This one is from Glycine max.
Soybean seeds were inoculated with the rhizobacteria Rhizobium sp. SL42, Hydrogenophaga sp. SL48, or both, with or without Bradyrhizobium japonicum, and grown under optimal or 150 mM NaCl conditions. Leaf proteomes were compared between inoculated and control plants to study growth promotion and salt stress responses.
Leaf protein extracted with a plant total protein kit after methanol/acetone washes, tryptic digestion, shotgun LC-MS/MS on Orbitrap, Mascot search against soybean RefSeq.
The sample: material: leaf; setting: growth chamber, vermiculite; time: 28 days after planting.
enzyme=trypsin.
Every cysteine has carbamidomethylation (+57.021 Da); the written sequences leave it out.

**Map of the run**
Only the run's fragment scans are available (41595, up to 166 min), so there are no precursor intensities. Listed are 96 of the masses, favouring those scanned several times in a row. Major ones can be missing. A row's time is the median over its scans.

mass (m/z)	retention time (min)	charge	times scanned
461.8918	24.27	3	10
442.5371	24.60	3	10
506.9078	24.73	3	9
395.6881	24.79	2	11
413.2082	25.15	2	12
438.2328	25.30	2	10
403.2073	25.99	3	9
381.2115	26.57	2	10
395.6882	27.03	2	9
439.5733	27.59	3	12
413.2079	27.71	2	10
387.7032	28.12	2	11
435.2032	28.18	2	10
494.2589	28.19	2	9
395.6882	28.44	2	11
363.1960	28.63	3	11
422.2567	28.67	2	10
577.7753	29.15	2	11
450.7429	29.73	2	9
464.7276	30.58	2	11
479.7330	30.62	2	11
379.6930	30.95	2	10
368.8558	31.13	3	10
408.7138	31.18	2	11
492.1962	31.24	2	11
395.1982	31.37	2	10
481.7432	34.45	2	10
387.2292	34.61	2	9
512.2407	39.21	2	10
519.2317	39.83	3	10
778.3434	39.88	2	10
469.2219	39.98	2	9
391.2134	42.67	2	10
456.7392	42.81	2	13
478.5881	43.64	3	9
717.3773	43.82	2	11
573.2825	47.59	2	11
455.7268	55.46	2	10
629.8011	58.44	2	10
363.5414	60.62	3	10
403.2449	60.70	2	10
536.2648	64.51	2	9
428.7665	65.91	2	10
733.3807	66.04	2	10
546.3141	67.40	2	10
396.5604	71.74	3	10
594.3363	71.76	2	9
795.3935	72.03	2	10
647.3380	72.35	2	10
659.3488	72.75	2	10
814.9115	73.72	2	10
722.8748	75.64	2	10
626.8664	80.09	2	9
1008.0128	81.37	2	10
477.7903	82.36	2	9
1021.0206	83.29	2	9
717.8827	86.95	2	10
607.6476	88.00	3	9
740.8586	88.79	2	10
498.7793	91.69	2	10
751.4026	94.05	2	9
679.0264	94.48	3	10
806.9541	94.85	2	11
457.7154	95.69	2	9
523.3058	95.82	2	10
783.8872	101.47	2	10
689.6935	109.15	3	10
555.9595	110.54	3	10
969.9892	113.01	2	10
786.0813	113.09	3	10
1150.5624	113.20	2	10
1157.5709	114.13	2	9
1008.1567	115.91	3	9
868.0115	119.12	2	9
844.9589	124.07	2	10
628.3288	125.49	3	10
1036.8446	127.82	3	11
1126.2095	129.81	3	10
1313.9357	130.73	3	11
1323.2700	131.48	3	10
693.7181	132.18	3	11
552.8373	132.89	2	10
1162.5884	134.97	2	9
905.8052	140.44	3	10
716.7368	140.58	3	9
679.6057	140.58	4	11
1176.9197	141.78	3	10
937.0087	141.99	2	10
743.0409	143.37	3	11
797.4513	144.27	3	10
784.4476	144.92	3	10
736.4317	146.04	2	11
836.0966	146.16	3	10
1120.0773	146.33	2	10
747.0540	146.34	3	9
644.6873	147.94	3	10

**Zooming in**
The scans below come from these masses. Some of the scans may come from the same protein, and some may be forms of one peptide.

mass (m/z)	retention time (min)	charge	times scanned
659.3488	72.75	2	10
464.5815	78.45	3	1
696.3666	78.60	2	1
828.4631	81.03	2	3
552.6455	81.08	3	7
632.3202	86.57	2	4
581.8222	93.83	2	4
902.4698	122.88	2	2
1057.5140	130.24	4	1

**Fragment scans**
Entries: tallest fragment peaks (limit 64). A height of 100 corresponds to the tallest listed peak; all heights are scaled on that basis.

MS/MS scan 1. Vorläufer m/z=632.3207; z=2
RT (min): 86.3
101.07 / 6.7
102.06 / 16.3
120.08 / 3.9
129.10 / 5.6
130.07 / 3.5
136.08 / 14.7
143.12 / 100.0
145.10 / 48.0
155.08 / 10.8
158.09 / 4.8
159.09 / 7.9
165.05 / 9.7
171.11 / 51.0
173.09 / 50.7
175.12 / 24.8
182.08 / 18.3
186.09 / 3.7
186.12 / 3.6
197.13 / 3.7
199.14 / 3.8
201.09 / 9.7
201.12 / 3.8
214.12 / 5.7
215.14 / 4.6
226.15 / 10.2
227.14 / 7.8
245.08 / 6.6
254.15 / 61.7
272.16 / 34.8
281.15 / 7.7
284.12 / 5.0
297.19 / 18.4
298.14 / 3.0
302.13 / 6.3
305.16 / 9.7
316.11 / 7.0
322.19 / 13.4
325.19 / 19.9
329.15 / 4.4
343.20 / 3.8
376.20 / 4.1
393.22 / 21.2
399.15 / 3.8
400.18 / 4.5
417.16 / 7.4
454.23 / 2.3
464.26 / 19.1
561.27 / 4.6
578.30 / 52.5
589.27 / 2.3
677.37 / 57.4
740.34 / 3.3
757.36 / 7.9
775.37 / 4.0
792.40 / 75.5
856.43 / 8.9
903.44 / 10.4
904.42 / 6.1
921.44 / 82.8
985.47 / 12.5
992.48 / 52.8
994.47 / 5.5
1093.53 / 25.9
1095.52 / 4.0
Top hit: GLTAEDVNAAFR
Assignment confidence: 0.99
Other candidates: none found
Source protein: Glyceraldehyde-3-phosphate dehydrogenase (LOC732571, I1K7A7)
Interpreted peaks: 175.12 is y1+ | 322.19 is y2+ | 393.22 is y3+ | 464.26 is y4+ | 578.30 is y5+ | 677.37 is y6+ | 792.40 is y7+ | 921.44 is y8+ | 992.48 is y9+ | 1093.53 is y10+ | 171.11 is b2+ | 272.16 is b3+ | 343.20 is b4+ | 158.09 is y1-NH3+ | 305.16 is y2-NH3+ | 376.20 is y3-NH3+ | 561.27 is y5-NH3+ | 775.37 is y7-NH3+ | 904.42 is y8-NH3+ | 254.15 is b3-H2O+ | 325.19 is b4-H2O+ | 454.23 is b5-H2O+ | 143.12 is a2+ | 145.10 is int(TA-CO) | 155.08 is int(TA-H2O) | 173.09 is int(TA) | 186.09 is int(NA) | 186.12 is int(VN-CO) | 197.13 is int(LT-H2O) | 201.09 is int(AE) | 214.12 is int(VN) | 215.14 is int(LT) | 245.08 is int(ED) | 284.12 is int(TAE-H2O) | 302.13 is int(TAE) | 316.11 is int(AED) | 329.15 is int(DVN) | 400.18 is int(DVNA) | 417.16 is int(TAED) | 102.06 is immonium E | 120.08 is immonium F

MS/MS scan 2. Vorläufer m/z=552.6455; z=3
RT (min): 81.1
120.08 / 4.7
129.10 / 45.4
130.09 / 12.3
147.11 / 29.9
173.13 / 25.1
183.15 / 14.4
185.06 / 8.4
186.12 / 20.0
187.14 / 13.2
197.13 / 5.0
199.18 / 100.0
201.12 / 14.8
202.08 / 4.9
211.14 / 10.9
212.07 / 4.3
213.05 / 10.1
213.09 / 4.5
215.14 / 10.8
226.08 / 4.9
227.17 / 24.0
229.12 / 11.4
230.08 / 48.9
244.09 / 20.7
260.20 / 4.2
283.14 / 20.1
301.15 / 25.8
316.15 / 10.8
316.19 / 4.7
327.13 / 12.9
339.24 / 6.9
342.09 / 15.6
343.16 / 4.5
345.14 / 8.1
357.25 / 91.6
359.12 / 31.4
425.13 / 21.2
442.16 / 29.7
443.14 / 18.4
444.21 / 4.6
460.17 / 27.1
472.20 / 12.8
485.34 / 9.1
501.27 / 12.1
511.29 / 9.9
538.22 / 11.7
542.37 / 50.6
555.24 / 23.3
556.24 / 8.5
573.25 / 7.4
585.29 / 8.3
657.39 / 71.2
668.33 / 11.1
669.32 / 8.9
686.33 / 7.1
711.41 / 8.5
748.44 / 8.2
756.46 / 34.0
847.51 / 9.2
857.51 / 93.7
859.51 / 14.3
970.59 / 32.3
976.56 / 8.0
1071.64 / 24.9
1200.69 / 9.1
Top hit: ILDNETITVDGKPIK
Assignment confidence: 0.99
Other candidates: none found
Source protein: Glyceraldehyde-3-phosphate dehydrogenase (LOC732571, I1K7A7)
Interpreted peaks: 147.11 is y1+ | 260.20 is y2+ | 357.25 is y3+ | 485.34 is y4+ | 542.37 is y5+ | 657.39 is y6+ | 756.46 is y7+ | 857.51 is y8+ | 970.59 is y9+ | 1071.64 is y10+ | 1200.69 is y11+ | 227.17 is b2+ | 585.29 is b5+ | 686.33 is b6+ | 129.10 is y1-H2O+ | 130.09 is y1-NH3+ | 339.24 is y3-H2O+ | 668.33 is b6-H2O+ | 199.18 is a2+ | 173.13 is int(TV-CO) | 183.15 is int(PI-CO) | 186.12 is int(GK) | 187.14 is int(TI-CO) | 197.13 is int(TI-H2O) | 201.12 is int(TV) | 202.08 is int(DN-CO) | 211.14 is int(PI) | 215.14 is int(TI) | 226.08 is int(NE-H2O) | 229.12 is int(LD) | 230.08 is int(DN) | 244.09 is int(NE) | 301.15 is int(DGK) | 316.15 is int(TVD) | 316.19 is int(TIT) | 327.13 is int(NET-H2O) | 343.16 is int(LDN) | 345.14 is int(NET) | 359.12 is int(DNE) | 460.17 is int(DNET) | 472.20 is int(LDNE)

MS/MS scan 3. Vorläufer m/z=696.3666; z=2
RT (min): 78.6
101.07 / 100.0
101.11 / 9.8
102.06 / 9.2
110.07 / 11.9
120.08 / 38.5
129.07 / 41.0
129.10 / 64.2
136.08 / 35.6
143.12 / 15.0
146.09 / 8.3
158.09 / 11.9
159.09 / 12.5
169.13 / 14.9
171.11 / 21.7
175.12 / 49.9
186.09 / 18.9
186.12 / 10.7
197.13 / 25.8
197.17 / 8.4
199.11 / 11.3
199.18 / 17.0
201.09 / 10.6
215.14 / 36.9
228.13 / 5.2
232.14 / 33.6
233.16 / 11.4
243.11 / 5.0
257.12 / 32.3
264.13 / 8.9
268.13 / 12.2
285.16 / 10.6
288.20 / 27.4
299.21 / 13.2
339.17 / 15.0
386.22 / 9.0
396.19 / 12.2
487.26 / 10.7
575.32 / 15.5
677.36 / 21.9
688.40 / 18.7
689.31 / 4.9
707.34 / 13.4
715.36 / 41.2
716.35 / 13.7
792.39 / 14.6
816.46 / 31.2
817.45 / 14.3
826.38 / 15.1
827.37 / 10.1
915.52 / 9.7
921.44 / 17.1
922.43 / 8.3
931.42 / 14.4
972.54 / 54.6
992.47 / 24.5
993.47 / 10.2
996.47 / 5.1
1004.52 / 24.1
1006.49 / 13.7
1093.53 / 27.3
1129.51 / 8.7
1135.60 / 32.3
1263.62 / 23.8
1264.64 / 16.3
Against scan 1, the neutral mass is about 128.09 Da heavier. The peaks in common include scan 1's y1+, y6+, y7+, y8+, y9+ and y10+. Shifted by that mass: scan 1's b2+ to 299.21 (b3+ here).
Top hit: KGLTAEDVNAAFR
Assignment confidence: 0.99
Other candidates: none found
Source protein: Glyceraldehyde-3-phosphate dehydrogenase (LOC732571, I1K7A7)
Interpreted peaks: 175.12 is y1+ | 677.36 is y6+ | 792.39 is y7+ | 921.44 is y8+ | 992.47 is y9+ | 1093.53 is y10+ | 1263.62 is y12+ | 186.12 is b2+ | 299.21 is b3+ | 715.36 is b7+ | 158.09 is y1-NH3+ | 101.11 is a1+ | 257.12 is int(NAA) | 285.16 is int(VNA) | 102.06 is immonium E | 120.08 is immonium F

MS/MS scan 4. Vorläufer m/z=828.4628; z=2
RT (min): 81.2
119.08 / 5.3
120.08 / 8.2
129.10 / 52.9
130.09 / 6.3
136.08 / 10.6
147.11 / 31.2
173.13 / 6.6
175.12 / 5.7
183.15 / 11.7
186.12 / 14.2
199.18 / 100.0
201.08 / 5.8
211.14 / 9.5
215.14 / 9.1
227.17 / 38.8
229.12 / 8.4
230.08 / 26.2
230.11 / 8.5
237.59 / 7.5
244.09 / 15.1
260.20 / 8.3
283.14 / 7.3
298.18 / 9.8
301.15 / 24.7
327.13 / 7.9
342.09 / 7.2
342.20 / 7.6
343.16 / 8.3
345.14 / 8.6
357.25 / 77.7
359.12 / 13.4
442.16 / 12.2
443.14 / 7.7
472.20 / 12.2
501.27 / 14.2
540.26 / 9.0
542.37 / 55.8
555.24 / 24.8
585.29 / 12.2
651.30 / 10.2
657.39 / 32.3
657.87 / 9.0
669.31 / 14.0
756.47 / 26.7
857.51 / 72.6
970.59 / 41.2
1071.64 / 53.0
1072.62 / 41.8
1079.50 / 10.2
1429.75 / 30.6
Same neutral mass as scan 2, at another charge and at about the same time. The peaks in common include scan 2's y2+, y3+, y5+, y6+, y7+, y8+, y9+ and y10+.
Top hit: ILDNETITVDGKPIK
Assignment confidence: 0.99
Other candidates: none found
Source protein: Glyceraldehyde-3-phosphate dehydrogenase (LOC732571, I1K7A7)
Interpreted peaks: 147.11 is y1+ | 260.20 is y2+ | 357.25 is y3+ | 542.37 is y5+ | 657.39 is y6+ | 756.47 is y7+ | 857.51 is y8+ | 970.59 is y9+ | 1071.64 is y10+ | 657.87 is y12++ | 1429.75 is y13+ | 227.17 is b2+ | 342.20 is b3+ | 585.29 is b5+ | 129.10 is y1-H2O+ | 130.09 is y1-NH3+ | 669.31 is b6-NH3+ | 199.18 is a2+ | 183.15 is int(PI-CO) | 186.12 is int(GK) | 211.14 is int(PI) | 215.14 is int(TI) | 229.12 is int(LD) | 230.08 is int(DN) | 244.09 is int(NE) | 301.15 is int(DGK) | 327.13 is int(NET-H2O) | 343.16 is int(LDN) | 345.14 is int(NET) | 359.12 is int(DNE) | 472.20 is int(LDNE)

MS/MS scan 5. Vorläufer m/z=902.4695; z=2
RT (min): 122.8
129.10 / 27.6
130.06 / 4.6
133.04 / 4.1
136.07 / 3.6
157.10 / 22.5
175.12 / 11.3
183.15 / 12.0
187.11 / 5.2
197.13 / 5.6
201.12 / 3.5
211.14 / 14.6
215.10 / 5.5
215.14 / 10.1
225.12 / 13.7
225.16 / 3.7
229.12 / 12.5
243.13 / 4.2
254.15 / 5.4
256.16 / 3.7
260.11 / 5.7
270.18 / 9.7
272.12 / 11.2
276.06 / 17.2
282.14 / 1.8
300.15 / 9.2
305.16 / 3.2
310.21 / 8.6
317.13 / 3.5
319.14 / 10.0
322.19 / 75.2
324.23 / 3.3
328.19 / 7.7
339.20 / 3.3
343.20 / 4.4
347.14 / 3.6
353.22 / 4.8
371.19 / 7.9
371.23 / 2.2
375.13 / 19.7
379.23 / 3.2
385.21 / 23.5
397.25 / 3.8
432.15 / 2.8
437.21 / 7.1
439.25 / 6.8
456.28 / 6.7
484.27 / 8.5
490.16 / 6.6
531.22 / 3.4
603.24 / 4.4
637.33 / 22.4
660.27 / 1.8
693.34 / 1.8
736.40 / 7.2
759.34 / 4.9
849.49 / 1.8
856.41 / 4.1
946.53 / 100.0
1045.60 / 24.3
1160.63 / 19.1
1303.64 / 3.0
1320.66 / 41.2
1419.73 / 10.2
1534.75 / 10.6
Top hit: GVLDVCDVPLVSIDFR
Assignment confidence: 0.99
Other candidates: none found
Source protein: Glyceraldehyde-3-phosphate dehydrogenase (LOC732571, I1K7A7)
Interpreted peaks: 175.12 is y1+ | 322.19 is y2+ | 437.21 is y3+ | 637.33 is y5+ | 736.40 is y6+ | 849.49 is y7+ | 946.53 is y8+ | 1045.60 is y9+ | 1160.63 is y10+ | 1320.66 is y11+ | 1419.73 is y12+ | 1534.75 is y13+ | 157.10 is b2+ | 270.18 is b3+ | 385.21 is b4+ | 484.27 is b5+ | 305.16 is y2-NH3+ | 129.10 is a2+ | 456.28 is a5+ | 183.15 is int(PL-CO) | 187.11 is int(VS) | 197.13 is int(VP) | 201.12 is int(SI) | 211.14 is int(PL) | 215.10 is int(DV) | 229.12 is int(LD) | 260.11 is int(VC) | 276.06 is int(CD) | 310.21 is int(VPL) | 328.19 is int(VLD) | 375.13 is int(DVC) | 490.16 is int(DVCD) | 133.04 is immonium C(cam)

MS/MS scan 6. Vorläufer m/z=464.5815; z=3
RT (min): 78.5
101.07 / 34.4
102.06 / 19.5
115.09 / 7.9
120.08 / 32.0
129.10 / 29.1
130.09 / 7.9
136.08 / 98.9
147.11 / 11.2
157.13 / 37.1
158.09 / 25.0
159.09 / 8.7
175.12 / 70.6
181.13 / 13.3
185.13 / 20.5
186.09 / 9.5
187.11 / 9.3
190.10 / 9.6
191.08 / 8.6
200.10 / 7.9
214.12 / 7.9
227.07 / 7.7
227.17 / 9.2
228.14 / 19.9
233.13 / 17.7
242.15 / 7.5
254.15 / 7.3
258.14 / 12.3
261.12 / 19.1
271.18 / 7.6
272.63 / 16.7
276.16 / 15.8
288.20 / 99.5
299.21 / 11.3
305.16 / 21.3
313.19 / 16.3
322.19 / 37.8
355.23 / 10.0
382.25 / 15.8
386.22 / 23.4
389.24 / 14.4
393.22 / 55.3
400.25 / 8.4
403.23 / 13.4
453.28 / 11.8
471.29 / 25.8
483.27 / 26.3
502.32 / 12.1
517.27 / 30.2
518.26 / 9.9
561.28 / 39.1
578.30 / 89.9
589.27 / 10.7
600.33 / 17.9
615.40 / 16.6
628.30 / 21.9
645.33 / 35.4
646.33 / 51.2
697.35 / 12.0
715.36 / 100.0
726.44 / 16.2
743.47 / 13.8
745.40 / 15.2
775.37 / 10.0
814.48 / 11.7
Same neutral mass as scan 3, in a different charge state and at about the same time. The peaks in common include that scan's b3+, b7+ and y1+.
Top hit: KGLTAEDVNAAFR
Assignment confidence: 0.99
Other candidates: none found
Source protein: Glyceraldehyde-3-phosphate dehydrogenase (LOC732571, I1K7A7)
Interpreted peaks: 175.12 is y1+ | 322.19 is y2+ | 393.22 is y3+ | 578.30 is y5+ | 299.21 is b3+ | 400.25 is b4+ | 471.29 is b5+ | 600.33 is b6+ | 715.36 is b7+ | 158.09 is y1-NH3+ | 305.16 is y2-NH3+ | 561.28 is y5-NH3+ | 775.37 is y7-NH3+ | 382.25 is b4-H2O+ | 453.28 is b5-H2O+ | 697.35 is b7-H2O+ | 102.06 is immonium E | 120.08 is immonium F
Probable second peptide in the scan: KAWPYVQNDLR, charge 3, m/z 463.91; its peaks: 288.20 is y2+ | 386.22 is b3+ | 403.23 is y3+ | 483.27 is b4+ | 517.27 is y4+ | 645.33 is y5+ | 646.33 is b5+ | 745.40 is b6+

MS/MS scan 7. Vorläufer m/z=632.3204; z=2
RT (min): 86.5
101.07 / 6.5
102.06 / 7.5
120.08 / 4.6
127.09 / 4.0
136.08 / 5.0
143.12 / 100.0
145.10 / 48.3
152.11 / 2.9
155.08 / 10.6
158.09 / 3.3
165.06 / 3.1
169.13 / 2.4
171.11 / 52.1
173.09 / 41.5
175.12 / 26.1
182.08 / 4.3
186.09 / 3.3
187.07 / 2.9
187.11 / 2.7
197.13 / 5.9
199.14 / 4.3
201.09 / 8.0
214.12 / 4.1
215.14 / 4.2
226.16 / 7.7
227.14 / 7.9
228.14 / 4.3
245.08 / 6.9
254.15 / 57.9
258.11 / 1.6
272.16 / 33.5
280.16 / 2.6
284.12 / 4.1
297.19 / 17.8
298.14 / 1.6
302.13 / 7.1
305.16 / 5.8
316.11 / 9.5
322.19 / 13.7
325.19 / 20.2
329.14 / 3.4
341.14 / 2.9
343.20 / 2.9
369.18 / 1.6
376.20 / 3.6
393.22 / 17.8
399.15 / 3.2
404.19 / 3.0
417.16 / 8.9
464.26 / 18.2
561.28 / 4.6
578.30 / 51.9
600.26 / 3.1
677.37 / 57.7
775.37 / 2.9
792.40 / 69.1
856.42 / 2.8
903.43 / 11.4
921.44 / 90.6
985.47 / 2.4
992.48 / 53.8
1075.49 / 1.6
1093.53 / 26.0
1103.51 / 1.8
Same precursor as scan 1 and at about the same time. Shared peaks include scan 1's y3+, y4+, y5+, y6+, y7+, y8+, y9+ and y10+.
Top hit: GLTAEDVNAAFR
Assignment confidence: 0.99
Other candidates: none found
Source protein: Glyceraldehyde-3-phosphate dehydrogenase (LOC732571, I1K7A7)
Interpreted peaks: 175.12 is y1+ | 322.19 is y2+ | 393.22 is y3+ | 464.26 is y4+ | 578.30 is y5+ | 677.37 is y6+ | 792.40 is y7+ | 921.44 is y8+ | 992.48 is y9+ | 1093.53 is y10+ | 171.11 is b2+ | 272.16 is b3+ | 343.20 is b4+ | 158.09 is y1-NH3+ | 305.16 is y2-NH3+ | 376.20 is y3-NH3+ | 561.28 is y5-NH3+ | 775.37 is y7-NH3+ | 903.43 is y8-H2O+ | 254.15 is b3-H2O+ | 325.19 is b4-H2O+ | 143.12 is a2+ | 145.10 is int(TA-CO) | 155.08 is int(TA-H2O) | 173.09 is int(TA) | 186.09 is int(NA) | 197.13 is int(LT-H2O) | 201.09 is int(AE) | 214.12 is int(VN) | 215.14 is int(LT) | 245.08 is int(ED) | 284.12 is int(TAE-H2O) | 302.13 is int(TAE) | 316.11 is int(AED) | 329.14 is int(DVN) | 404.19 is int(NAAF) | 417.16 is int(TAED) | 102.06 is immonium E | 120.08 is immonium F

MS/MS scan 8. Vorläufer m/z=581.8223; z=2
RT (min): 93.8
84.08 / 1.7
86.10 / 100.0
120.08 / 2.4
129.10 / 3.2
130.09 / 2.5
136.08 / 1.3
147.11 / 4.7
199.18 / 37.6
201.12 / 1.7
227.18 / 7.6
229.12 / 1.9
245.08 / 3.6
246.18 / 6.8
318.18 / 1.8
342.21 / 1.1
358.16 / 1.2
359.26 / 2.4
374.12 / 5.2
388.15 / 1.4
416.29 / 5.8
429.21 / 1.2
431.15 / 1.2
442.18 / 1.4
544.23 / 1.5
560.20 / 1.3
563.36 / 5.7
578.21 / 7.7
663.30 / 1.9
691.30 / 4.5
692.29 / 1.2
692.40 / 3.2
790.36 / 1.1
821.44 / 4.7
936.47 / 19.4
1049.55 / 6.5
Top hit: ILDEEFGIVK
Assignment confidence: 0.99
Other candidates: none found
Source protein: Glyceraldehyde-3-phosphate dehydrogenase (LOC732571, I1K7A7)
Interpreted peaks: 147.11 is y1+ | 246.18 is y2+ | 359.26 is y3+ | 416.29 is y4+ | 563.36 is y5+ | 692.40 is y6+ | 821.44 is y7+ | 936.47 is y8+ | 1049.55 is y9+ | 227.18 is b2+ | 342.21 is b3+ | 129.10 is y1-H2O+ | 130.09 is y1-NH3+ | 199.18 is a2+ | 201.12 is int(LD-CO) | 229.12 is int(LD) | 245.08 is int(DE) | 318.18 is int(FGI) | 358.16 is int(LDE) | 374.12 is int(DEE) | 84.08 is immonium K-NH3 | 86.10 is immonium L/I | 120.08 is immonium F

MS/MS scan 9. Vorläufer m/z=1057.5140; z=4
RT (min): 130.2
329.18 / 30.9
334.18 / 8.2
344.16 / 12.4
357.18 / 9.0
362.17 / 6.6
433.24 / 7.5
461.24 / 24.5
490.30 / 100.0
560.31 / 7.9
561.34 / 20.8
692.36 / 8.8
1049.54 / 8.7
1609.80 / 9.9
Top hit: GADIPTYVVGVNEGDYTHEISNIISNASCTTNCLAPFVK
Assignment confidence: 0.55
Other candidates: none found
Interpreted peaks: 490.30 is y4+ | 561.34 is y5+ | 1049.54 is y9+ | 357.18 is b4+ | 329.18 is a4+ | 344.16 is int(PTY-H2O) | 362.17 is int(PTY) | 461.24 is int(PTYV) | 560.31 is int(PTYVV)

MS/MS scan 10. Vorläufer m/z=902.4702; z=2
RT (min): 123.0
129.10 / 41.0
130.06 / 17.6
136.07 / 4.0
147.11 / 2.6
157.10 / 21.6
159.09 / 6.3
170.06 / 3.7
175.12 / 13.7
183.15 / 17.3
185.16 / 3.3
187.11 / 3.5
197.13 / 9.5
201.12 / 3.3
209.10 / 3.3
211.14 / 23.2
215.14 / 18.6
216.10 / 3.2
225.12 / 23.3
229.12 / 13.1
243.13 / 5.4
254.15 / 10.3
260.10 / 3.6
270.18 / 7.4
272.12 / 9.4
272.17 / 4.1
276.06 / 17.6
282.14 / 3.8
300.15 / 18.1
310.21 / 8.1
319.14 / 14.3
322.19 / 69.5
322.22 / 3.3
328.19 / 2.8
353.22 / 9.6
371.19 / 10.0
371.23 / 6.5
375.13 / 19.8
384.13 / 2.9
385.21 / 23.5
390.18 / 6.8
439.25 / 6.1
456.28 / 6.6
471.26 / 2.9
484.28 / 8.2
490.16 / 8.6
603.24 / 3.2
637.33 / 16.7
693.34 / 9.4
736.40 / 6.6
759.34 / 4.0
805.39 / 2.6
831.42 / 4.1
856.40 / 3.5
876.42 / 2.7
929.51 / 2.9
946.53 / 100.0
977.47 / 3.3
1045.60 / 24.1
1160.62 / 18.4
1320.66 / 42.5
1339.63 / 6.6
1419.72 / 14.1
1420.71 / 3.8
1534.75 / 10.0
Same precursor as scan 5 and at about the same time. Recurring here: that scan's y5+, y6+, y8+, y9+, y10+, y11+, y12+ and y13+.
Top hit: GVLDVCDVPLVSIDFR
Assignment confidence: 0.99
Other candidates: none found
Source protein: Glyceraldehyde-3-phosphate dehydrogenase (LOC732571, I1K7A7)
Interpreted peaks: 175.12 is y1+ | 322.19 is y2+ | 637.33 is y5+ | 736.40 is y6+ | 946.53 is y8+ | 1045.60 is y9+ | 1160.62 is y10+ | 1320.66 is y11+ | 1419.72 is y12+ | 1534.75 is y13+ | 157.10 is b2+ | 270.18 is b3+ | 385.21 is b4+ | 484.28 is b5+ | 759.34 is b7+ | 929.51 is y8-NH3+ | 129.10 is a2+ | 456.28 is a5+ | 183.15 is int(PL-CO) | 187.11 is int(VS) | 197.13 is int(VP) | 201.12 is int(SI) | 211.14 is int(PL) | 229.12 is int(LD) | 260.10 is int(VC) | 276.06 is int(CD) | 310.21 is int(VPL) | 328.19 is int(VLD) | 375.13 is int(DVC) | 490.16 is int(DVCD)

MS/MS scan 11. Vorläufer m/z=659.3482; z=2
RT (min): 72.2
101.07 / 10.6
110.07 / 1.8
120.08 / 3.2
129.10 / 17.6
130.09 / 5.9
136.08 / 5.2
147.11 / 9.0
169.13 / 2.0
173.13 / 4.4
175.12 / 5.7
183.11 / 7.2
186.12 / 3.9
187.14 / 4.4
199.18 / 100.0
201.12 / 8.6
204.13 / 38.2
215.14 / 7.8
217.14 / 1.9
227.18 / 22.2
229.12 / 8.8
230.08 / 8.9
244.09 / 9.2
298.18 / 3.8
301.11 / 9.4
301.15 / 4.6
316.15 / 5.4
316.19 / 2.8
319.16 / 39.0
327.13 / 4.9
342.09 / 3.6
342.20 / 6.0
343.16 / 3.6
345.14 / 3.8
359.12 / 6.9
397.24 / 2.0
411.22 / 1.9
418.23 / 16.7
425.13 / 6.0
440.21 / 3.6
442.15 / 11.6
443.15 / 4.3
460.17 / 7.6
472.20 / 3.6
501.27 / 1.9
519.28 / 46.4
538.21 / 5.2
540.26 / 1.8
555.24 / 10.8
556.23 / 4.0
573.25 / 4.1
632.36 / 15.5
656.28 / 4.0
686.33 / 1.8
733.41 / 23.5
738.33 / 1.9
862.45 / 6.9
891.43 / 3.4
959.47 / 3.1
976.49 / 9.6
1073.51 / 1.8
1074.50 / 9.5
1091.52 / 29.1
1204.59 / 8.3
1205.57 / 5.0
Against scan 4, the neutral mass is about 338.23 Da lighter. The peaks in common include scan 4's b2+, b3+ and y1+. Moved by the same mass: that scan's y5+ to 204.13 (y2+ here), y6+ to 319.16 (y3+ here), y7+ to 418.23 (y4+ here), y8+ to 519.28 (y5+ here), y9+ to 632.36 (y6+ here).
Top hit: ILDNETITVDGK
Assignment confidence: 0.99
Other candidates: none found
Source protein: Glyceraldehyde-3-phosphate dehydrogenase (LOC732571, I1K7A7)
Interpreted peaks: 147.11 is y1+ | 204.13 is y2+ | 319.16 is y3+ | 418.23 is y4+ | 519.28 is y5+ | 632.36 is y6+ | 733.41 is y7+ | 862.45 is y8+ | 976.49 is y9+ | 1091.52 is y10+ | 227.18 is b2+ | 342.20 is b3+ | 129.10 is y1-H2O+ | 130.09 is y1-NH3+ | 186.12 is y2-H2O+ | 301.15 is y3-H2O+ | 501.27 is y5-H2O+ | 959.47 is y9-NH3+ | 1073.51 is y10-H2O+ | 1074.50 is y10-NH3+ | 199.18 is a2+ | 173.13 is int(TV-CO) | 183.11 is int(TV-H2O) | 187.14 is int(TI-CO) | 201.12 is int(TV) | 215.14 is int(TI) | 229.12 is int(LD) | 230.08 is int(DN) | 244.09 is int(NE) | 298.18 is int(TIT-H2O) | 316.15 is int(TVD) | 316.19 is int(TIT) | 327.13 is int(NET-H2O) | 343.16 is int(LDN) | 345.14 is int(NET) | 359.12 is int(DNE) | 460.17 is int(DNET) | 472.20 is int(LDNE)

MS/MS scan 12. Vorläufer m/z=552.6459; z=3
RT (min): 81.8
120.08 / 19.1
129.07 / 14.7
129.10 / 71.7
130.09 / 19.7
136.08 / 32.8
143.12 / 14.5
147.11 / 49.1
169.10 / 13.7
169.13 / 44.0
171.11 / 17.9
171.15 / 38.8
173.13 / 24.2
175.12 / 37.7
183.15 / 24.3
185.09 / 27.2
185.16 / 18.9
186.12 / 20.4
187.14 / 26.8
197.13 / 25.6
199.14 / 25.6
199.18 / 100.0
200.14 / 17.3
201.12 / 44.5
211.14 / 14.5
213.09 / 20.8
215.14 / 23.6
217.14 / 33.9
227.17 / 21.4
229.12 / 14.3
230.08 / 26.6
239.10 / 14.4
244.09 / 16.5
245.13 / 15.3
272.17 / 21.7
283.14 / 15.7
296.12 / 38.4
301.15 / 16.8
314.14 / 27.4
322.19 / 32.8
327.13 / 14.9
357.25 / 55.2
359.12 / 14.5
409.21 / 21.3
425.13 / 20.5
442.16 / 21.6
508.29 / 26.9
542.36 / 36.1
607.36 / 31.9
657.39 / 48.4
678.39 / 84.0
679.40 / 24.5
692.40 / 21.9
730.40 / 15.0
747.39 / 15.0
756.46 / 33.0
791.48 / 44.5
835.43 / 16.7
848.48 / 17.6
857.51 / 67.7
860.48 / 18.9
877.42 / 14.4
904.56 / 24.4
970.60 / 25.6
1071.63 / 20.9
The same precursor as scan 2. Shared peaks include scan 2's y1+, y3+, y5+, y6+, y7+, y8+, y9+ and y10+.
Top hit: ILDNETITVDGKPIK
Assignment confidence: 0.99
Other candidates: none found
Source protein: Glyceraldehyde-3-phosphate dehydrogenase (LOC732571, I1K7A7)
Interpreted peaks: 147.11 is y1+ | 357.25 is y3+ | 542.36 is y5+ | 657.39 is y6+ | 756.46 is y7+ | 857.51 is y8+ | 970.60 is y9+ | 1071.63 is y10+ | 227.17 is b2+ | 129.10 is y1-H2O+ | 130.09 is y1-NH3+ | 199.18 is a2+ | 301.15 is int(DGK) | 359.12 is int(DNE)

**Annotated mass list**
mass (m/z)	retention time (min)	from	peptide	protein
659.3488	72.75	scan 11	ILDNETITVDGK	Glyceraldehyde-3-phosphate dehydrogenase (I1K7A7)
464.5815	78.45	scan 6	KGLTAEDVNAAFR	Glyceraldehyde-3-phosphate dehydrogenase (I1K7A7)
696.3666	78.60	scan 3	KGLTAEDVNAAFR	Glyceraldehyde-3-phosphate dehydrogenase (I1K7A7)
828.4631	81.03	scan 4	ILDNETITVDGKPIK	Glyceraldehyde-3-phosphate dehydrogenase (I1K7A7)
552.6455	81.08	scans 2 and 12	ILDNETITVDGKPIK	Glyceraldehyde-3-phosphate dehydrogenase (I1K7A7)
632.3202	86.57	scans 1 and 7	GLTAEDVNAAFR	Glyceraldehyde-3-phosphate dehydrogenase (I1K7A7)
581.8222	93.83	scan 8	ILDEEFGIVK	Glyceraldehyde-3-phosphate dehydrogenase (I1K7A7)
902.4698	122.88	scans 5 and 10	GVLDVCDVPLVSIDFR	Glyceraldehyde-3-phosphate dehydrogenase (I1K7A7)
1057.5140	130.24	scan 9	GADIPTYVVGVNEGDYTHEISNIISNASCTTNCLAPFVK (uncertain)	-

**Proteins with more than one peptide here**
- Scans 1, 2, 3, 4, 5, 6, 7, 8, 10, 11 and 12: 6 peptides of Glyceraldehyde-3-phosphate dehydrogenase (LOC732571, I1K7A7). These scans cover residues 147-161, 252-261, 340-352 and 361-376 of its 453 residues.